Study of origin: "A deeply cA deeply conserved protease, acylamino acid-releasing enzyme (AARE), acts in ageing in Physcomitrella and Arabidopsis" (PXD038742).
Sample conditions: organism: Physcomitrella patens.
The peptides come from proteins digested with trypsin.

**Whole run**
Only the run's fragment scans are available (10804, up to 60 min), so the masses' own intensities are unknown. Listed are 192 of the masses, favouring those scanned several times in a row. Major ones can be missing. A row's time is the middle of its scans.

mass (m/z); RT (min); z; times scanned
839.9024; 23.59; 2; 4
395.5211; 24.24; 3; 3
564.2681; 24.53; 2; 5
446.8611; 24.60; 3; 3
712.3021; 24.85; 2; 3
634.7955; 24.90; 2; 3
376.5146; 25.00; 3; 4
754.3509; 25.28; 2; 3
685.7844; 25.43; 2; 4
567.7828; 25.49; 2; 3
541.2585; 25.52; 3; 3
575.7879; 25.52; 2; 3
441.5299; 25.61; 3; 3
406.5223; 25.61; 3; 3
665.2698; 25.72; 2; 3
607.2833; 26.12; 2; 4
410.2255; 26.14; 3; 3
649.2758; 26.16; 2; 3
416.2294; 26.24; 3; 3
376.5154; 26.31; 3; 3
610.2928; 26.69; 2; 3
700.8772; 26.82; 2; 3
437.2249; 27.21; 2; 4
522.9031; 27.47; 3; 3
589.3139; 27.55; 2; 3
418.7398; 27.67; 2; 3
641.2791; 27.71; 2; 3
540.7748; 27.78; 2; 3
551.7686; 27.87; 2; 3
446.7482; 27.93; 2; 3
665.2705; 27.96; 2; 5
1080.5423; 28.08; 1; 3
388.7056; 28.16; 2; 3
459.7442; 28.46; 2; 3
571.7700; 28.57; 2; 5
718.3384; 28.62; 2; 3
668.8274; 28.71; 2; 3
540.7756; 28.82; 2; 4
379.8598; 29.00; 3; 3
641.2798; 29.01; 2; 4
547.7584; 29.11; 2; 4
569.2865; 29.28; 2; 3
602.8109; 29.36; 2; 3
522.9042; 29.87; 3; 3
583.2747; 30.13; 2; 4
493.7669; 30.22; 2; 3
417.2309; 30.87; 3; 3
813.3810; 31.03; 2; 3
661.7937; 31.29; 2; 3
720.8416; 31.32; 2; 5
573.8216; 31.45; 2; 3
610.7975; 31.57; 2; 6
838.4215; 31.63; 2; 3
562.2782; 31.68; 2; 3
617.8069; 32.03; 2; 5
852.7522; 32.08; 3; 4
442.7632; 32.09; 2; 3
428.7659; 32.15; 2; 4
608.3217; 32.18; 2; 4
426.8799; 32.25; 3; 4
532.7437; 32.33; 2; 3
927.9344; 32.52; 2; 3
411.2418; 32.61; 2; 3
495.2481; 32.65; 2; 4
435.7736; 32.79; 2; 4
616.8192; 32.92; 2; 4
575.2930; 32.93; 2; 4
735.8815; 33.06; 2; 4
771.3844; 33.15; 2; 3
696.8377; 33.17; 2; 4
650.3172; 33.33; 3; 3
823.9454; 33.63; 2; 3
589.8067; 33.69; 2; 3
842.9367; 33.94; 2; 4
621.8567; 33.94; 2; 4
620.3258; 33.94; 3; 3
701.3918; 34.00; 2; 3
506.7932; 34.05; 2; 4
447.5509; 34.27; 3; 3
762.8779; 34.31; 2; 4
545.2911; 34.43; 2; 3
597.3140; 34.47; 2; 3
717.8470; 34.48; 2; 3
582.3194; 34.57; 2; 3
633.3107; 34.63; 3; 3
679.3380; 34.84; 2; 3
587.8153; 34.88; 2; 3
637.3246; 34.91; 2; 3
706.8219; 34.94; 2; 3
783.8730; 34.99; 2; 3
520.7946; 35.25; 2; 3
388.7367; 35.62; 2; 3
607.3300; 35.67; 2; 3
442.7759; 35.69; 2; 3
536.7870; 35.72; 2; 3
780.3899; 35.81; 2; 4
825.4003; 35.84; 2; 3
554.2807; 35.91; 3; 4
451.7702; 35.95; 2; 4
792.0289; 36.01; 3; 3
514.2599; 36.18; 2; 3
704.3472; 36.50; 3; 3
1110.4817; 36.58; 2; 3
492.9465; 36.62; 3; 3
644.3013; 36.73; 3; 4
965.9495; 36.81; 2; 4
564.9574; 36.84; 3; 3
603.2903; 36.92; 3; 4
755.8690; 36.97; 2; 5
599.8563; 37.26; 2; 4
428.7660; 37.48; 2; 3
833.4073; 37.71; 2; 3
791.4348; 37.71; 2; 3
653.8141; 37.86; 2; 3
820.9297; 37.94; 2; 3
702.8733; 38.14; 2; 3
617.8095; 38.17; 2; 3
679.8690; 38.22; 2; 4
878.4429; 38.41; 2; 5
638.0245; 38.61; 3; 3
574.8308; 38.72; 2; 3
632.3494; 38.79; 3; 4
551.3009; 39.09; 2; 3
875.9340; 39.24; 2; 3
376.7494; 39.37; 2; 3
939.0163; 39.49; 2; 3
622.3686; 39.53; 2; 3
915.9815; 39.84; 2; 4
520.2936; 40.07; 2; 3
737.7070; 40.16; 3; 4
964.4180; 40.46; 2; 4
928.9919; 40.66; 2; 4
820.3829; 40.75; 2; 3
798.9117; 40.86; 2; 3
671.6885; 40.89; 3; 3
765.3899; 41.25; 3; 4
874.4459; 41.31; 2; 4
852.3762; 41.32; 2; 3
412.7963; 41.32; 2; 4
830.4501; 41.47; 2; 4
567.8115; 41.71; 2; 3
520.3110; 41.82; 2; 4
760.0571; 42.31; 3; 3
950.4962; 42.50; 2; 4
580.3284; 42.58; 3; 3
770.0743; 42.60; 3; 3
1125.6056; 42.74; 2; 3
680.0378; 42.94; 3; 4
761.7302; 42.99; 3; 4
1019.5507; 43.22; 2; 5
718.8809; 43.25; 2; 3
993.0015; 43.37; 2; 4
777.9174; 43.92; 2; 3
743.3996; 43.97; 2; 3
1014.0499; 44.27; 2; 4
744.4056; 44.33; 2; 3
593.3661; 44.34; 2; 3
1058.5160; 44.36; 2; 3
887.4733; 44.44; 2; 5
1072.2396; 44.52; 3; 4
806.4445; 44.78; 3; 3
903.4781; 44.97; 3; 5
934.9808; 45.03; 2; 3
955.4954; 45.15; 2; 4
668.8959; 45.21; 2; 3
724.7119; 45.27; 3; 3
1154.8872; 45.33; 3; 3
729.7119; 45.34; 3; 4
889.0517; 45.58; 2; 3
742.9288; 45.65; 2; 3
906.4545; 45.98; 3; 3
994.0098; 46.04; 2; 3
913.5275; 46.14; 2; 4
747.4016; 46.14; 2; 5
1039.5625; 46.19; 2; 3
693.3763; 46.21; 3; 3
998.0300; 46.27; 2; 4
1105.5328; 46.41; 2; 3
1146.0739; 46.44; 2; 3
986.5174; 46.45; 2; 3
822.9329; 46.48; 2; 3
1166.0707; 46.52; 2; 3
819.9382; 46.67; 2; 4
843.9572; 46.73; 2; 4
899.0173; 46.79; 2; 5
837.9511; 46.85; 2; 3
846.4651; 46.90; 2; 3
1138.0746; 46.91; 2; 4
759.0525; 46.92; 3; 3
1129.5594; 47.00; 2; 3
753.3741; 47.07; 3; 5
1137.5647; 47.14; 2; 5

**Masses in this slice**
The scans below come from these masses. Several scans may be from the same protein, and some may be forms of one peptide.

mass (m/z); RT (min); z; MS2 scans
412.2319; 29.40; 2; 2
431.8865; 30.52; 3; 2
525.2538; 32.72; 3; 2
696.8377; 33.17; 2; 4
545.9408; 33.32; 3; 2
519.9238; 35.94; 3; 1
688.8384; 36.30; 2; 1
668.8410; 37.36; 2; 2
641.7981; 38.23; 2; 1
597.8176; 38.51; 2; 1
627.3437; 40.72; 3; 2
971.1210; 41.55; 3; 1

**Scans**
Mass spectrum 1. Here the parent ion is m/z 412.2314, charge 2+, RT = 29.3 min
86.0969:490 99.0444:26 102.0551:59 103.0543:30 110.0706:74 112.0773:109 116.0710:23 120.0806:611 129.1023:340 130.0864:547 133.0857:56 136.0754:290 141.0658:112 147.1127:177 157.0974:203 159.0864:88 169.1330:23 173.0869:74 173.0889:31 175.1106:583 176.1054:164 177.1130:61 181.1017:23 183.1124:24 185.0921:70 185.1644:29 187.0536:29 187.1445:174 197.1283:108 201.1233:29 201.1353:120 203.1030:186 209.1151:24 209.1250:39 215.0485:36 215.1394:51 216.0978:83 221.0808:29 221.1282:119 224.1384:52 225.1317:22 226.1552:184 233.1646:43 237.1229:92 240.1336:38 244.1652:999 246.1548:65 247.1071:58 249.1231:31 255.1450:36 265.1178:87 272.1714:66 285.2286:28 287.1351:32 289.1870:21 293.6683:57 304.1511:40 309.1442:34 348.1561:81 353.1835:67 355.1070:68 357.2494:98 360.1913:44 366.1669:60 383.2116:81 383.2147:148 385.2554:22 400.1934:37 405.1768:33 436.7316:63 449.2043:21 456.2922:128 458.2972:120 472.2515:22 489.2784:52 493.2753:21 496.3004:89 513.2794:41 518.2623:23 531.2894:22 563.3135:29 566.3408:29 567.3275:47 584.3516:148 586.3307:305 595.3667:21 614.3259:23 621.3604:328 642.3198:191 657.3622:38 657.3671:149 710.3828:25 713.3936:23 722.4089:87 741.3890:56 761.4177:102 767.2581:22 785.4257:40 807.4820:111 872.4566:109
Rank 1: TTYTIPK (secure)
Source protein: S1 motif domain-containing protein (LOC112287674, A0A2K1K004, Physcomitrium patens)
Fragment assignments:
y1: 147.11
y2: 244.17
y3: 357.25
y4: 458.30
y5: 621.36
y6: 722.41
b2: 203.10
b3: 366.17
y1-H2O: 129.10
y1-NH3: 130.09
y2-H2O: 226.16
b2-H2O: 185.09
b3-H2O: 348.16
b4-H2O: 449.20
imm L/I: 86.10
imm Y: 136.08

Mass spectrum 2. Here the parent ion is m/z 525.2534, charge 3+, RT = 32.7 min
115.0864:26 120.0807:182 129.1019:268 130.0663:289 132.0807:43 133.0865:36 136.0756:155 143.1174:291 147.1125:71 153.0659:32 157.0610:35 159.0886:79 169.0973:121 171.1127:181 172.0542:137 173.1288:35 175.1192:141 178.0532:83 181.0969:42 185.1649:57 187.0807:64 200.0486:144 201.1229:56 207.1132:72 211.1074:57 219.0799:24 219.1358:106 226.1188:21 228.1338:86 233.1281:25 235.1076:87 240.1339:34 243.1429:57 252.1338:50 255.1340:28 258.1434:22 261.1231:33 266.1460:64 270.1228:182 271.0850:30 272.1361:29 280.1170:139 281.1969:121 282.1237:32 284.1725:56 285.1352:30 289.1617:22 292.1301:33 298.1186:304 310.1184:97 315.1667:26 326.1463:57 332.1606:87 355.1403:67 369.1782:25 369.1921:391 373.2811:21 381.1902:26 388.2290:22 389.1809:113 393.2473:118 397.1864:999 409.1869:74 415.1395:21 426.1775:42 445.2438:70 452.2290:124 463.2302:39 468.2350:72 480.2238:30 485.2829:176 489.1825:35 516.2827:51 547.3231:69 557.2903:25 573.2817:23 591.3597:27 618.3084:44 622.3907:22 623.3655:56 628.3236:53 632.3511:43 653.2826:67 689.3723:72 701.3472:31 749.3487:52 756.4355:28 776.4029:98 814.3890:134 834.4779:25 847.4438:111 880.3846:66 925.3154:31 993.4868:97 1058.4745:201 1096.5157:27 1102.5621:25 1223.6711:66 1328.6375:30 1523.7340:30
Rank 1: APAYLPM(+15.99)GEAC(+57.02)IHK (probable)
Source protein: S1 motif domain-containing protein (LOC112287674, A0A2K1K004, Physcomitrium patens)
Fragment assignments:
y1: 147.11
y2: 284.17
y4: 557.29
y5: 628.32
y7: 814.39
y9: 1058.47
b2: 169.10
b3: 240.13
b5: 516.28
y1-H2O: 129.10
imm Y: 136.08

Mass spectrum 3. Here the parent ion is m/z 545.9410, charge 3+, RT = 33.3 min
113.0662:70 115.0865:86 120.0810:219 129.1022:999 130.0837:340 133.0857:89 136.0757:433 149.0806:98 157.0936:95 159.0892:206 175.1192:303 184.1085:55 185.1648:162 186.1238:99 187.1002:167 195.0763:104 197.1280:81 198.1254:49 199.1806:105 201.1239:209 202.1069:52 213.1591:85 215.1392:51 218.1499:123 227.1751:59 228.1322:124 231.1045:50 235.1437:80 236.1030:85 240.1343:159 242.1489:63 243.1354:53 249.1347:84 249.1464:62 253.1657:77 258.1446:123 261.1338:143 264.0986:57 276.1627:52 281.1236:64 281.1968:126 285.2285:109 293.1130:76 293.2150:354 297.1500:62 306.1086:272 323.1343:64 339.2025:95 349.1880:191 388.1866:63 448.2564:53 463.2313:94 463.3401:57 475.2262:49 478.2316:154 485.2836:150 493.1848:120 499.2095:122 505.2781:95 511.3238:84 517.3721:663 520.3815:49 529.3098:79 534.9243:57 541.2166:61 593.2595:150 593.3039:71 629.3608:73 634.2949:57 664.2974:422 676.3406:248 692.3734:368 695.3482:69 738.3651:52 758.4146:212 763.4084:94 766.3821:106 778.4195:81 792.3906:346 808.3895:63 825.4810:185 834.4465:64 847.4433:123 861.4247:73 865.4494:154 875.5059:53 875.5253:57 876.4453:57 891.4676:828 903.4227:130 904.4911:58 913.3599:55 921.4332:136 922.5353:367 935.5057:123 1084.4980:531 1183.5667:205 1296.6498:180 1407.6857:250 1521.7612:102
Rank 1: NPQLVYEKADEMAK (secure)
Source protein: S1 motif domain-containing protein (LOC112287674, A0A2K1K004, Physcomitrium patens)
Fragment assignments:
y2: 218.15
y3: 349.19
y4: 478.23
y5: 593.26
y6: 664.30
y7: 792.39
y8: 921.43
y9: 1084.50
y10: 1183.57
y11: 1296.65
y13: 1521.76
y1-H2O: 129.10
y1-NH3: 130.08
y2-NH3: 201.12
y4-NH3(2+): 231.10
y7-NH3(2+): 388.19
y8-H2O: 903.42
y12-NH3: 1407.69
b2-NH3: 195.08
b3-NH3: 323.13
a2: 184.11
internal PQL: 339.20
imm Y: 136.08
Apparently also in the isolation window: TVGAAPSVSFR/2 at m/z 546.30, with y1 175.12, b3 258.14, y6 692.37, y7 763.41, y8 834.45, y9 891.47

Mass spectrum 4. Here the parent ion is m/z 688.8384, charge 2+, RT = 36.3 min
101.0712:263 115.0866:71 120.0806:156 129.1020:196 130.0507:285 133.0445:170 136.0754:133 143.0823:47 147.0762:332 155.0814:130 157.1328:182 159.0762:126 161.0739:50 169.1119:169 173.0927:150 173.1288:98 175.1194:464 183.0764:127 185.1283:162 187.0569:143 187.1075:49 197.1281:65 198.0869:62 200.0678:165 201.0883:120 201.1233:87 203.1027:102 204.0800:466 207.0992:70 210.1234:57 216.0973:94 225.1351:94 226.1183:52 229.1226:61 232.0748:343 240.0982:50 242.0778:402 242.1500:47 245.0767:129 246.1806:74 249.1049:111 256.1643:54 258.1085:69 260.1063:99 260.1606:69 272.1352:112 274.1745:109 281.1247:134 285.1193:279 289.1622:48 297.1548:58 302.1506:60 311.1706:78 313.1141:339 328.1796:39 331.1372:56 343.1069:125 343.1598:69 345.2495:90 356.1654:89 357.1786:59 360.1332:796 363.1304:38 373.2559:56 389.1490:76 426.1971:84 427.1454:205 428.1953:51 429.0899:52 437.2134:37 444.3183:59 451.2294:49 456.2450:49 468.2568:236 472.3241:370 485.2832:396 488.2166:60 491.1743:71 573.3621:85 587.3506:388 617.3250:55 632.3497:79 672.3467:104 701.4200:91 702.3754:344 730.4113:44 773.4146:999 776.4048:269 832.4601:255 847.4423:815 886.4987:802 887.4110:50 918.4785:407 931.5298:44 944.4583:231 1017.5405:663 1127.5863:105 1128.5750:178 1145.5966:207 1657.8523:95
Rank 1: C(+57.02)AQMLADDVVVR (secure)
Source protein: S1 motif domain-containing protein (LOC112287674, A0A2K1K004, Physcomitrium patens)
Fragment assignments:
y1: 175.12
y3: 373.26
y4: 472.32
y5: 587.35
y6: 702.38
y7: 773.41
y8: 886.50
y9: 1017.54
y10: 1145.60
b2: 232.07
b3: 360.13
b4: 491.17
y10-H2O: 1127.59
y10-NH3: 1128.58
b3-NH3: 343.11
a1: 133.04
a2: 204.08
imm Q: 101.07

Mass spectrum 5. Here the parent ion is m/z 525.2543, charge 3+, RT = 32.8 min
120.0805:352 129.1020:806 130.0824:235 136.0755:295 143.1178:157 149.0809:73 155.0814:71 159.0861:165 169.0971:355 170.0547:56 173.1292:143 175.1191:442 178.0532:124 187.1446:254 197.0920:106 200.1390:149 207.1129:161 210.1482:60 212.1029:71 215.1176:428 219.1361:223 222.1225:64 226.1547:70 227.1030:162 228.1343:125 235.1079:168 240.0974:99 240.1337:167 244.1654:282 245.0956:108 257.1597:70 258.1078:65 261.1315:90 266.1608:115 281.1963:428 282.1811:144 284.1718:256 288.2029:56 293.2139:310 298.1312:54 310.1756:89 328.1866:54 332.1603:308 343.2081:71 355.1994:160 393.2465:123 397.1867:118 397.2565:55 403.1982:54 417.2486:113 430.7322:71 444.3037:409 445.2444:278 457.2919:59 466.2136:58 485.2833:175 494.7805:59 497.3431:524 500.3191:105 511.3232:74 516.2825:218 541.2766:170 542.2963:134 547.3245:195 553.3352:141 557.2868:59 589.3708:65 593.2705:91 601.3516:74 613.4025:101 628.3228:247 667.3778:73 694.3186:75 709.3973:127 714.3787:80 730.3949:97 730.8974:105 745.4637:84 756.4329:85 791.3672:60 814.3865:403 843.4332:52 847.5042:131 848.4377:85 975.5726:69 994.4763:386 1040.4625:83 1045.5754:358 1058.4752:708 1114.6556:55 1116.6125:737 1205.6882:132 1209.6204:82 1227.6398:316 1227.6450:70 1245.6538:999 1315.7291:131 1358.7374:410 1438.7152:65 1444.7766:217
Same precursor as scan 2 and at about the same time. Shared peaks include that scan's b2, b3, b5, y2, y4, y5, y7 and y9.
Rank 1: APAYLPM(+15.99)GEAC(+57.02)IHK (secure)
Source protein: S1 motif domain-containing protein (LOC112287674, A0A2K1K004, Physcomitrium patens)
Fragment assignments:
y2: 284.17
y3: 397.26
y4: 557.29
y5: 628.32
y7: 814.39
y9: 1058.48
b2: 169.10
b3: 240.13
b4: 403.20
b5: 516.28
y1-H2O: 129.10
y2-H2O: 266.16
y9-CH4SO: 994.48
y9-H2O: 1040.46
y13-CH4SO: 1438.72
b3-H2O: 222.12
imm Y: 136.08

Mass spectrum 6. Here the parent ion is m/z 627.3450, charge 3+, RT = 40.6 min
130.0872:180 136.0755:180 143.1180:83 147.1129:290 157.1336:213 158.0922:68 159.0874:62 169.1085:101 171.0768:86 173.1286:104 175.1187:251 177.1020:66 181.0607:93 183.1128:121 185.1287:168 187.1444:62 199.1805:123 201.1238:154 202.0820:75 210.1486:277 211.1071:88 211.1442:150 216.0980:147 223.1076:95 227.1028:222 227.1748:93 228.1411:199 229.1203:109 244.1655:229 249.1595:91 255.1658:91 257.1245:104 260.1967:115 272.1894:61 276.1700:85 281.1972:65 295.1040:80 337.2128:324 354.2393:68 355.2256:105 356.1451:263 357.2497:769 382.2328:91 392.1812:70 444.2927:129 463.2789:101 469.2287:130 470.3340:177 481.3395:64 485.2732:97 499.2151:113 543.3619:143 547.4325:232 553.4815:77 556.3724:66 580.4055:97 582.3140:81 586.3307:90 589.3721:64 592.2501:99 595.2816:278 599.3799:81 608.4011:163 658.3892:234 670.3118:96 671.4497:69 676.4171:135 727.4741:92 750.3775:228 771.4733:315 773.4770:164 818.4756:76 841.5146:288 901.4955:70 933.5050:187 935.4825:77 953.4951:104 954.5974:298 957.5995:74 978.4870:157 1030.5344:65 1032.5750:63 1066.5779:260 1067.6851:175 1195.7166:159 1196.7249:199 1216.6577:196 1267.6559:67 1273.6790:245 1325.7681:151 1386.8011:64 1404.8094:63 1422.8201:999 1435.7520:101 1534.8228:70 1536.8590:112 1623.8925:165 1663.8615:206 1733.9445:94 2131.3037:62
Rank 1: GAQSNPEELLNKEIPLK (secure)
Source protein: S1 motif domain-containing protein (LOC112287674, A0A2K1K004, Physcomitrium patens)
Fragment assignments:
y1: 147.11
y2: 260.20
y3: 357.25
y4: 470.33
y5: 599.38
y6: 727.47
y7: 841.51
y8: 954.60
y9: 1067.69
y10: 1196.72
y11: 1325.77
y12: 1422.82
y13: 1536.86
y14: 1623.89
b3: 257.12
y1-NH3: 130.09
y12-H2O: 1404.81
y15-H2O: 1733.94
internal PEE: 356.15
internal PEEL: 469.23
internal LNKE: 485.27
internal PEELL: 582.31
Apparently also in the isolation window: INSSGFGPSVDADIFKPK/3 at m/z 626.99, with y2 244.17, y7 818.48, y8 933.51, y9 1032.58, y11 1216.66, y12 1273.68

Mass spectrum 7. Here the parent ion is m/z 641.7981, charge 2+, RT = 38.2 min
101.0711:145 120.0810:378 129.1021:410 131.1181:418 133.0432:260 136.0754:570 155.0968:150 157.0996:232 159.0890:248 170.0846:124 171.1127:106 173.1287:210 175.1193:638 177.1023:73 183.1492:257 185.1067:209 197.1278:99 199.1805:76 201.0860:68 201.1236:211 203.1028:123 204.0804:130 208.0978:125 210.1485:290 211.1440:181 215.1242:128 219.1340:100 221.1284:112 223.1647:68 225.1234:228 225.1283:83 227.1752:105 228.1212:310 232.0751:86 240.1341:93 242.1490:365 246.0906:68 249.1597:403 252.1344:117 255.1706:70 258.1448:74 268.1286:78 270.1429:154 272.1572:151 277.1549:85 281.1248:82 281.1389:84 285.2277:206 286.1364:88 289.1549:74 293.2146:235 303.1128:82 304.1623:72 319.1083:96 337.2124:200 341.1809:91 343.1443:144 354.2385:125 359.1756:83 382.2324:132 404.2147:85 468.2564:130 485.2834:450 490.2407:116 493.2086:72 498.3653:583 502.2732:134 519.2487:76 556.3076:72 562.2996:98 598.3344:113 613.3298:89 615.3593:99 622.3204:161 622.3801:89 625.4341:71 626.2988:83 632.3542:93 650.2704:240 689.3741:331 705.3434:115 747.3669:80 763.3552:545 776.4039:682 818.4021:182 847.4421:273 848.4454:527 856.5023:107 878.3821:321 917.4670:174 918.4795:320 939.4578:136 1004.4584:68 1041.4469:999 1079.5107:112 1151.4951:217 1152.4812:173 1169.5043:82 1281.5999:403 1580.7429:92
Rank 1: IQYDLC(+57.02)WER (secure)
Source protein: S1 motif domain-containing protein (LOC112287674, A0A2K1K004, Physcomitrium patens)
Fragment assignments:
y1: 175.12
y2: 304.16
y3: 490.24
y4: 650.27
y5: 763.36
y6: 878.38
y7: 1041.45
y8: 1169.50
b2: 242.15
y8-H2O: 1151.50
y8-NH3: 1152.48
b2-NH3: 225.12
imm Q: 101.07
imm C(cam): 133.04
imm Y: 136.08
imm W: 159.09

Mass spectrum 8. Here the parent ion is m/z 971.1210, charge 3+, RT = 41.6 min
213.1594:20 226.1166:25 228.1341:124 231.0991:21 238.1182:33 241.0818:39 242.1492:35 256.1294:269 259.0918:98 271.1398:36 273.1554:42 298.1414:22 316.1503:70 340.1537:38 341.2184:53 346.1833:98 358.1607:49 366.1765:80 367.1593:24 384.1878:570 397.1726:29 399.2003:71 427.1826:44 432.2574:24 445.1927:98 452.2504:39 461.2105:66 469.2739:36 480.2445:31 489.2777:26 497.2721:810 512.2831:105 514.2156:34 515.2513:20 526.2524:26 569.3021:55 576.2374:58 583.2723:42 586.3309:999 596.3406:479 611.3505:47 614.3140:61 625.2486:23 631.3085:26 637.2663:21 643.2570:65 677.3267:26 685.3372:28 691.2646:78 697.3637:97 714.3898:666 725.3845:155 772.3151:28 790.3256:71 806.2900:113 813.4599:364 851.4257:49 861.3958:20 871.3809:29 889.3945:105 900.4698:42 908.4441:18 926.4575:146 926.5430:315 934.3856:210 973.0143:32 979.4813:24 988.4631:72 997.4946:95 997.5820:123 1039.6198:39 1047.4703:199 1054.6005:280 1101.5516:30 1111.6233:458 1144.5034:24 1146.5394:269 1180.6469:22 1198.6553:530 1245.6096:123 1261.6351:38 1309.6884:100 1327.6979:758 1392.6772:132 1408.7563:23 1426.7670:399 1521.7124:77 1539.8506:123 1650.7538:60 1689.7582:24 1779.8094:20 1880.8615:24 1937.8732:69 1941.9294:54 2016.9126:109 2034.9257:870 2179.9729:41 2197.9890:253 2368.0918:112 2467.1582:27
Rank 1: SVEEVGLYPGTEEEFVVIKDDDDNGR (secure)
Source protein: S1 motif domain-containing protein (LOC112287674, A0A2K1K004, Physcomitrium patens)
Fragment assignments:
y3: 346.18
y4: 461.21
y5: 576.24
y6: 691.26
y7: 806.29
y8: 934.39
y9: 1047.47
y10: 1146.54
y11: 1245.61
y12: 1392.68
y13: 1521.71
y14: 1650.75
y15: 1779.81
y16: 1880.86
y17: 1937.87
y18: 2034.93
y19: 2197.99
y21: 2368.09
y22: 2467.16
b3: 316.15
b4: 445.19
y18-H2O: 2016.91
y19-H2O: 2179.97
b3-H2O: 298.14
b4-H2O: 427.18
b5-H2O: 526.25
b6-H2O: 583.27
internal PGT-H2O: 238.12
internal PGT: 256.13
internal VEE: 358.16
internal PGTEE: 514.22
internal PGTEEE: 643.26

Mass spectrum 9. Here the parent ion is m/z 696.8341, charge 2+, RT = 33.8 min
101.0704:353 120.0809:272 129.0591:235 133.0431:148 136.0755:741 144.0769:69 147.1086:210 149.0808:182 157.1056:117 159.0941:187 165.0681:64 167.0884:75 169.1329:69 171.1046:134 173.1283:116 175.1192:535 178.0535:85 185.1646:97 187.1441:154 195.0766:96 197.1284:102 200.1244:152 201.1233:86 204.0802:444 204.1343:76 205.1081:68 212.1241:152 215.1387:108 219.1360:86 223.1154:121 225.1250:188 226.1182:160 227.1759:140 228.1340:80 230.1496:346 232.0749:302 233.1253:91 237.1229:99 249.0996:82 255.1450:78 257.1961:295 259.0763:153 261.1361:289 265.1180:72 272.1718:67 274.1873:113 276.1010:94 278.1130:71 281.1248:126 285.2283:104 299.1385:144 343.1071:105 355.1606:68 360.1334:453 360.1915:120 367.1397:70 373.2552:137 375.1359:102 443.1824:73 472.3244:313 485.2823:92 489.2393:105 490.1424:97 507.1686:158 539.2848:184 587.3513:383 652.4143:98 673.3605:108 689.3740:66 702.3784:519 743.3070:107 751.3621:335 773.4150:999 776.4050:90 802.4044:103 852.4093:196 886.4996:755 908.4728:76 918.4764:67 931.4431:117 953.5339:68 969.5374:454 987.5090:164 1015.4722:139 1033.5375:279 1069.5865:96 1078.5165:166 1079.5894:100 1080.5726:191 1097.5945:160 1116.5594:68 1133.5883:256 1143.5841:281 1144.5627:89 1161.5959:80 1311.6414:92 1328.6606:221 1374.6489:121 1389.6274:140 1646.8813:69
Relative to scan 4, this peptide measures about 15.99 Da heavier. Recurring here: scan 4's b3, y1, y3, y4, y5, y6, y7 and y8. Moved by the same mass: scan 4's b4 to 507.17, y9 to 1033.54, y10 to 1161.60.
Rank 1: C(+57.02)AQM(+15.99)LADDVVVR (secure)
Source protein: S1 motif domain-containing protein (LOC112287674, A0A2K1K004, Physcomitrium patens)
Fragment assignments:
y1: 175.12
y2: 274.19
y3: 373.26
y4: 472.32
y5: 587.35
y6: 702.38
y7: 773.42
y8: 886.50
y9: 1033.54
y10: 1161.60
b2: 232.07
b3: 360.13
b4: 507.17
y9-CH4SO: 969.54
y10-CH4SO: 1097.59
y10-H2O: 1143.58
y10-NH3: 1144.56
b3-NH3: 343.11
b4-NH3: 490.14
a1: 133.04
a2: 204.08
imm Q: 101.07
Apparently also in the isolation window: LTYYTPDYQTK/2 at m/z 696.84, with b2 215.14, y4 539.28, y6 751.36, y7 852.41, y8 1015.47

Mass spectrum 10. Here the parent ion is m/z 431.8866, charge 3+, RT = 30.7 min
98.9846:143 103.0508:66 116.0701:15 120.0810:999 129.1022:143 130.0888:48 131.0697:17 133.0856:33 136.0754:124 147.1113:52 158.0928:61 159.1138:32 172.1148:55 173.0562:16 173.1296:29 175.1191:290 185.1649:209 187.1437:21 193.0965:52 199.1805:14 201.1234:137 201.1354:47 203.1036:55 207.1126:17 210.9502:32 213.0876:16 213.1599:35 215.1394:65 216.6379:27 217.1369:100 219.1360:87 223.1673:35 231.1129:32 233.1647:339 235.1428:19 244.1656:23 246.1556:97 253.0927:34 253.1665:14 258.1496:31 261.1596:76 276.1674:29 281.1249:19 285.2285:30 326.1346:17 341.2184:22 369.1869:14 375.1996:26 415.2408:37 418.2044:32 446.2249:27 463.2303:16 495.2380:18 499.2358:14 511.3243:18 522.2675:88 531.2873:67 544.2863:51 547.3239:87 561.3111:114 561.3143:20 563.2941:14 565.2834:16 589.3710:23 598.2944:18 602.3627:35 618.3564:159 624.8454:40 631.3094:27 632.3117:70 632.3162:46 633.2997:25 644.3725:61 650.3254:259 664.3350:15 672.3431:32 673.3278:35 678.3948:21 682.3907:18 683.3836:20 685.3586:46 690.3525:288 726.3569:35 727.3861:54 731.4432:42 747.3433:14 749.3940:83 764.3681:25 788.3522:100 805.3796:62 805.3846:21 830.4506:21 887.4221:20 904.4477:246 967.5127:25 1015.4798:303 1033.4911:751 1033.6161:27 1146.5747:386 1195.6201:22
Rank 1: FLEVDEERTR (secure)
Source protein: S1 motif domain-containing protein (LOC112287674, A0A2K1K004, Physcomitrium patens)
Fragment assignments:
y1: 175.12
y2: 276.17
y3(2+): 216.64
y4: 561.31
y5: 690.35
y6: 805.38
y7: 904.45
y8: 1033.49
y9: 1146.57
b2: 261.16
y1-NH3: 158.09
y3-NH3: 415.24
y4-NH3: 544.29
y5-H2O: 672.34
y5-NH3: 673.33
y6-NH3: 788.35
y7-NH3: 887.42
y8-H2O: 1015.48
y9-NH3(2+): 565.28
a2: 233.16
imm F: 120.08

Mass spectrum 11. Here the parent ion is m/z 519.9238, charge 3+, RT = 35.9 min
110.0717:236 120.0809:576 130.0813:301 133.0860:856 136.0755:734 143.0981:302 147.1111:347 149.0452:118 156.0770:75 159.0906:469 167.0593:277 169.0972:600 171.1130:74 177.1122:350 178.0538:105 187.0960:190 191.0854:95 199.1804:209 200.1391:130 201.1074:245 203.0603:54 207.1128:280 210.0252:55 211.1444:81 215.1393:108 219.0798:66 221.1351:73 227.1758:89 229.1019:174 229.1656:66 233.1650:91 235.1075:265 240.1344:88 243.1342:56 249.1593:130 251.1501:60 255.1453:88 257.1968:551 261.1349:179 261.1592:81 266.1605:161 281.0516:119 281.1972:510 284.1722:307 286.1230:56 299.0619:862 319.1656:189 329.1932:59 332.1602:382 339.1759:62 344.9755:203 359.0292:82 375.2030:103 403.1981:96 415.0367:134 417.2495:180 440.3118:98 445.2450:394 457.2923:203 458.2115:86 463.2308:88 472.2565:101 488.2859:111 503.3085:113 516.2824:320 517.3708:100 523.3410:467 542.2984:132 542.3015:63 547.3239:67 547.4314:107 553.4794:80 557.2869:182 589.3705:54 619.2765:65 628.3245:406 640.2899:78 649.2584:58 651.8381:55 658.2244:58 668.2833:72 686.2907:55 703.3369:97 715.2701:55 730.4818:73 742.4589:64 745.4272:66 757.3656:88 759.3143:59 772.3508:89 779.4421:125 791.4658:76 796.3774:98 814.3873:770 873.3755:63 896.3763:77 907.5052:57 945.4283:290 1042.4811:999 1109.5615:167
Relative to scan 2, the neutral mass is about 15.99 Da lighter. Shared peaks include that scan's b2, b3, b5, y1, y2, y4, y5 and y7. Shifted by that mass: scan 2's y9 to 1042.48.
Rank 1: APAYLPMGEAC(+57.02)IHK (secure)
Source protein: S1 motif domain-containing protein (LOC112287674, A0A2K1K004, Physcomitrium patens)
Fragment assignments:
y1: 147.11
y2: 284.17
y4: 557.29
y5: 628.32
y6: 757.37
y7: 814.39
y8: 945.43
y9: 1042.48
b2: 169.10
b3: 240.13
b4: 403.20
b5: 516.28
y2-H2O: 266.16
y7-H2O: 796.38
a4: 375.20
a5: 488.29
internal PMG: 286.12
internal PAY: 332.16
internal PAYL: 445.25
internal PAYLP: 542.30
imm H: 110.07
imm Y: 136.08

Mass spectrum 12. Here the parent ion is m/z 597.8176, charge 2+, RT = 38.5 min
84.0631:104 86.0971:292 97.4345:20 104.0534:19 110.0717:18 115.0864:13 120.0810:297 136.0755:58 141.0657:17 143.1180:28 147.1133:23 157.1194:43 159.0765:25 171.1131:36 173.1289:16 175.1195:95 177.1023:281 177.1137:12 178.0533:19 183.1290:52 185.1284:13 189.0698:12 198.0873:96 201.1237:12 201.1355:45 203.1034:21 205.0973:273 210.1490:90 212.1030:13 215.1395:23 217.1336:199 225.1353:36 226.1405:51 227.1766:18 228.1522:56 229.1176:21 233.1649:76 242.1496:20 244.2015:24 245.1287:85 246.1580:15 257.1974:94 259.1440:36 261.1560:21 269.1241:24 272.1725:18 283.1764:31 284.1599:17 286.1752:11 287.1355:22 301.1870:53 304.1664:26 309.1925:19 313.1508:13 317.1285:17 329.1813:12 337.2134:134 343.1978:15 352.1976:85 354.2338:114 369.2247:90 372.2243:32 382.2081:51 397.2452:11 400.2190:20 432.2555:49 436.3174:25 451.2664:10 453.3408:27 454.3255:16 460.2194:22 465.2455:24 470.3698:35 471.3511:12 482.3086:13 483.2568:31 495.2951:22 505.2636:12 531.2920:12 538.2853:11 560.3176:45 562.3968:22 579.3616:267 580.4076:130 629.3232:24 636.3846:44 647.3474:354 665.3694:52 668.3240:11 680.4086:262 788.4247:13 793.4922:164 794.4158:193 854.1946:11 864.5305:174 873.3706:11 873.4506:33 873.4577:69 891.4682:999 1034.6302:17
Rank 1: GFVPFSQVSAR (secure)
Source protein: S1 motif domain-containing protein (LOC112287674, A0A2K1K004, Physcomitrium patens)
Fragment assignments:
y1: 175.12
y2: 246.16
y4: 432.26
y5: 560.32
y6: 647.35
y7: 794.42
y8: 891.47
b2: 205.10
b3: 304.17
y8-H2O: 873.46
a2: 177.10
internal PFSQ: 460.22
imm F: 120.08

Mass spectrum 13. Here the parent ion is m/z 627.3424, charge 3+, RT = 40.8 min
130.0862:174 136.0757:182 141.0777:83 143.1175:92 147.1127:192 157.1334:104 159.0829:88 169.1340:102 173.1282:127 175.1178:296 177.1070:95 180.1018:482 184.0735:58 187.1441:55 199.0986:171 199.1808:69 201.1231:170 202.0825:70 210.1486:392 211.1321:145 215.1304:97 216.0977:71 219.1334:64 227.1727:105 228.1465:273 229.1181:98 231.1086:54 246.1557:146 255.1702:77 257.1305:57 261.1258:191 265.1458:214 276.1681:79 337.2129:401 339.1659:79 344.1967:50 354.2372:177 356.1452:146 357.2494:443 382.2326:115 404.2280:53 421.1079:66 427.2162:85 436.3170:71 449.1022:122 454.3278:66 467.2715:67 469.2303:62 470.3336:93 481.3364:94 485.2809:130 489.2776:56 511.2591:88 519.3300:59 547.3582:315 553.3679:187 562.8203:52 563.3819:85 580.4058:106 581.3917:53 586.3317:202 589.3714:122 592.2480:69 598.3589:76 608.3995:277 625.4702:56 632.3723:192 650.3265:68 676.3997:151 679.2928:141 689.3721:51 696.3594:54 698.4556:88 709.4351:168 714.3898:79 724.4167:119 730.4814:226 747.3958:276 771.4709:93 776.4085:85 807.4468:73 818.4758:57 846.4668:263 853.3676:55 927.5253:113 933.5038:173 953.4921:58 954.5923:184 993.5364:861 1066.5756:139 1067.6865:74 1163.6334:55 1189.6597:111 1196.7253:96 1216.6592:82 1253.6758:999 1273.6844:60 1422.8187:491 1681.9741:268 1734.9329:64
Same precursor as scan 6 and at about the same time. Recurring here: that scan's y1, y3, y4, y8, y9, y10 and y12.
Rank 1: GAQSNPEELLNKEIPLK (probable)
Source protein: S1 motif domain-containing protein (LOC112287674, A0A2K1K004, Physcomitrium patens)
Fragment assignments:
y1: 147.11
y3: 357.25
y4: 470.33
y8: 954.59
y9: 1067.69
y10: 1196.73
y12: 1422.82
y1-NH3: 130.09
y15-NH3: 1734.93
Apparently also in the isolation window: INSSGFGPSVDADIFKPK/3 at m/z 626.99, with y4 519.33, y7 818.48, y8 933.50, y11 1216.66, y12 1273.68

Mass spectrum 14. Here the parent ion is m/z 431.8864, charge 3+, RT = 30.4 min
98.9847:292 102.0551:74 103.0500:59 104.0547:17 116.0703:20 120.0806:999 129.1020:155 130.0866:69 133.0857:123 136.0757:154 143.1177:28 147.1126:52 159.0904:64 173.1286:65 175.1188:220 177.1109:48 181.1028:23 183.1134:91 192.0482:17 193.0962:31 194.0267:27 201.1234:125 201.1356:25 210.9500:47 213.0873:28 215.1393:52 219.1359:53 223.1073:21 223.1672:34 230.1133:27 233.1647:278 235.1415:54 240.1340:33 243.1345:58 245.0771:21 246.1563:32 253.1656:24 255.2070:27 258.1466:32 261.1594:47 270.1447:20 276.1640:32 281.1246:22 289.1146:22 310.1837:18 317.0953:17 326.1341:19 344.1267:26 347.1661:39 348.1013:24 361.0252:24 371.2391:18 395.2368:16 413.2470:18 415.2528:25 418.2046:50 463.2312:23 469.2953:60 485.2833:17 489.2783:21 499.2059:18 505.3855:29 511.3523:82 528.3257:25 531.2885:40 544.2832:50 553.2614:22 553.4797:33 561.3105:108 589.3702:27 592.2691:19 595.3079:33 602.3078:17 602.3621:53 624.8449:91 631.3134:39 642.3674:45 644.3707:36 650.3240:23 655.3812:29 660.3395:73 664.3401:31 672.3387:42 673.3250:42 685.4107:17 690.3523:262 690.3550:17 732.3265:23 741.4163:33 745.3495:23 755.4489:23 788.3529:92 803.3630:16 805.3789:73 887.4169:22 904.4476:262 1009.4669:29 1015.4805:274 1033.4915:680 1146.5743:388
The same precursor as scan 10 and at about the same time. Recurring here: scan 10's y1, y2, y4, y5, y6, y7, y8 and y9.
Rank 1: FLEVDEERTR (secure)
Source protein: S1 motif domain-containing protein (LOC112287674, A0A2K1K004, Physcomitrium patens)
Fragment assignments:
y1: 175.12
y2: 276.16
y4: 561.31
y5: 690.35
y6: 805.38
y7: 904.45
y8: 1033.49
y9: 1146.57
b2: 261.16
y4-NH3: 544.28
y5-H2O: 672.34
y5-NH3: 673.33
y6-NH3: 788.35
y7-NH3: 887.42
y8-H2O: 1015.48
a2: 233.16
internal LE-CO: 215.14
internal LE: 243.13
internal DE: 245.08
imm E: 102.06
imm F: 120.08

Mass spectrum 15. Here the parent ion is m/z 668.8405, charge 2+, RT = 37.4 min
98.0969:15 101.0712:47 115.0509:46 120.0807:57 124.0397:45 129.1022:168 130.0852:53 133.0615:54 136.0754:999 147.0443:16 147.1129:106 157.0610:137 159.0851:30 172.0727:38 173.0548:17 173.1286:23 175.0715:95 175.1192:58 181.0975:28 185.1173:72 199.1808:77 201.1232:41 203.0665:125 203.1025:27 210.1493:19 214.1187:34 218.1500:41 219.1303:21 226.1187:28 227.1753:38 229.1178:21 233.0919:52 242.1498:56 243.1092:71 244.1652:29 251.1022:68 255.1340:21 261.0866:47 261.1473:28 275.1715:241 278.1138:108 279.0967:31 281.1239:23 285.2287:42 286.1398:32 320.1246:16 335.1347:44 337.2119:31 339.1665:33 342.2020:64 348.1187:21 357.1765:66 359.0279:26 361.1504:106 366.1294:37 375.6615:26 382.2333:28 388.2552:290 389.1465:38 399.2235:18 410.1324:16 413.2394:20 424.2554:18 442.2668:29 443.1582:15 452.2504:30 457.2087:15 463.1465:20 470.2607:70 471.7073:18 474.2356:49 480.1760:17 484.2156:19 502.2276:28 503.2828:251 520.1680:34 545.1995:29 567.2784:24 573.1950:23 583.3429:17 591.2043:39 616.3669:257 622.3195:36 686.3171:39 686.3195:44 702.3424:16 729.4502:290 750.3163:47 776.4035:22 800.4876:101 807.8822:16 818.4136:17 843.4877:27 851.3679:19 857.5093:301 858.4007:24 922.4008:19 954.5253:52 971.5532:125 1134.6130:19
Rank 1: SDYNGALIDIGAK (secure)
Source protein: S1 motif domain-containing protein (LOC112287674, A0A2K1K004, Physcomitrium patens)
Fragment assignments:
y1: 147.11
y2: 218.15
y3: 275.17
y4: 388.26
y5: 503.28
y6: 616.37
y7: 729.45
y8: 800.49
y9: 857.51
y10: 971.55
y11: 1134.61
b2: 203.07
b3: 366.13
b4: 480.18
y1-H2O: 129.10
y1-NH3: 130.09
y2-NH3: 201.12
y10-NH3: 954.53
b3-H2O: 348.12
b4-NH3: 463.15
b5-NH3: 520.17
b6-NH3: 591.20
a2: 175.07
internal NG: 172.07
internal LI-CO: 199.18
internal LI: 227.18
internal ID: 229.12
internal GAL: 242.15
internal NGA: 243.11
internal DY-CO: 251.10
internal YN: 278.11
internal DY: 279.10
internal DIG: 286.14
internal YNG: 335.13
internal LID: 342.20
internal DIGA: 357.18
internal IDIG: 399.22
internal ALID: 413.24
imm Y: 136.08

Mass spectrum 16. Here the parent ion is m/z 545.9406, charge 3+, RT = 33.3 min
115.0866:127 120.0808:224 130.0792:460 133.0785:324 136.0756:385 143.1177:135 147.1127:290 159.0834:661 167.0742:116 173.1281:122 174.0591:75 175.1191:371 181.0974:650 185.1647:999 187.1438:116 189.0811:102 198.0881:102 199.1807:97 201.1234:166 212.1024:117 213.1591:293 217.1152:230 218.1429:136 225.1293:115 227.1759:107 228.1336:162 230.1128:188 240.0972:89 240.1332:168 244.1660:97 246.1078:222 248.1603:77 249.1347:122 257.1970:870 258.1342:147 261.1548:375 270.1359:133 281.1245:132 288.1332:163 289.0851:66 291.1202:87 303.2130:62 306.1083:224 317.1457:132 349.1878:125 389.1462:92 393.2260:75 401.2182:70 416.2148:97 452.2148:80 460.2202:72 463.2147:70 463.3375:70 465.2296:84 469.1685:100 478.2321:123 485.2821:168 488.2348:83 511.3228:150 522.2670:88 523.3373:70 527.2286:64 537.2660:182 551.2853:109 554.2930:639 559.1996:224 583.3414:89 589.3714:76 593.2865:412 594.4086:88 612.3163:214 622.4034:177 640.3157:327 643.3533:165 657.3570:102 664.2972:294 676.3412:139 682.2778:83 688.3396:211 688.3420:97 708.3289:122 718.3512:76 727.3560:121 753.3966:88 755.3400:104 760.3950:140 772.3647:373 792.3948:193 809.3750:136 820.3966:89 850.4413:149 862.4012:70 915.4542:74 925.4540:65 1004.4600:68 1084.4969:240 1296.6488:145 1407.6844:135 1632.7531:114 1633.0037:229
The same precursor as scan 3 and at about the same time. The peaks in common include that scan's y3, y4, y6, y7, y9 and y11.
Rank 1: NPQLVYEKADEMAK (secure)
Source protein: S1 motif domain-containing protein (LOC112287674, A0A2K1K004, Physcomitrium patens)
Fragment assignments:
y1: 147.11
y3: 349.19
y4: 478.23
y6: 664.30
y7: 792.39
y9: 1084.50
y11: 1296.65
b2: 212.10
y2-NH3: 201.12
y4-H2O: 460.22
y8-H2O(2+): 452.21
y11-NH3(2+): 640.32
y12-NH3: 1407.68
imm Y: 136.08

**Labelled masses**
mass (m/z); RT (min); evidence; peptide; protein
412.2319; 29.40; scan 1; TTYTIPK; S1 motif domain-containing protein (A0A2K1K004)
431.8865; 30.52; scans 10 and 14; FLEVDEERTR; S1 motif domain-containing protein (A0A2K1K004)
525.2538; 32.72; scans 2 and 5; APAYLPM(+15.99)GEAC(+57.02)IHK; S1 motif domain-containing protein (A0A2K1K004)
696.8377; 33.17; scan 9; C(+57.02)AQM(+15.99)LADDVVVR; S1 motif domain-containing protein (A0A2K1K004)
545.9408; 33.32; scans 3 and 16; NPQLVYEKADEMAK; S1 motif domain-containing protein (A0A2K1K004)
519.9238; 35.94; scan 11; APAYLPMGEAC(+57.02)IHK; S1 motif domain-containing protein (A0A2K1K004)
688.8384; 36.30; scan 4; C(+57.02)AQMLADDVVVR; S1 motif domain-containing protein (A0A2K1K004)
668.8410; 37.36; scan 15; SDYNGALIDIGAK; S1 motif domain-containing protein (A0A2K1K004)
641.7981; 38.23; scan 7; IQYDLC(+57.02)WER; S1 motif domain-containing protein (A0A2K1K004)
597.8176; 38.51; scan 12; GFVPFSQVSAR; S1 motif domain-containing protein (A0A2K1K004)
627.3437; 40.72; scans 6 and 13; GAQSNPEELLNKEIPLK; S1 motif domain-containing protein (A0A2K1K004)
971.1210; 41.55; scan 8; SVEEVGLYPGTEEEFVVIKDDDDNGR; S1 motif domain-containing protein (A0A2K1K004)

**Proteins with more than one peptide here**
- Scans 1, 2, 3, 4, 5, 6, 7, 8, 9, 10, 11, 12, 13, 14, 15 and 16: 10 peptides of S1 motif domain-containing protein (LOC112287674, A0A2K1K004, Physcomitrium patens). These scans cover residues 49-55, 110-136, 139-164, 172-192, 212-249 and 349-362 of its 414 residues.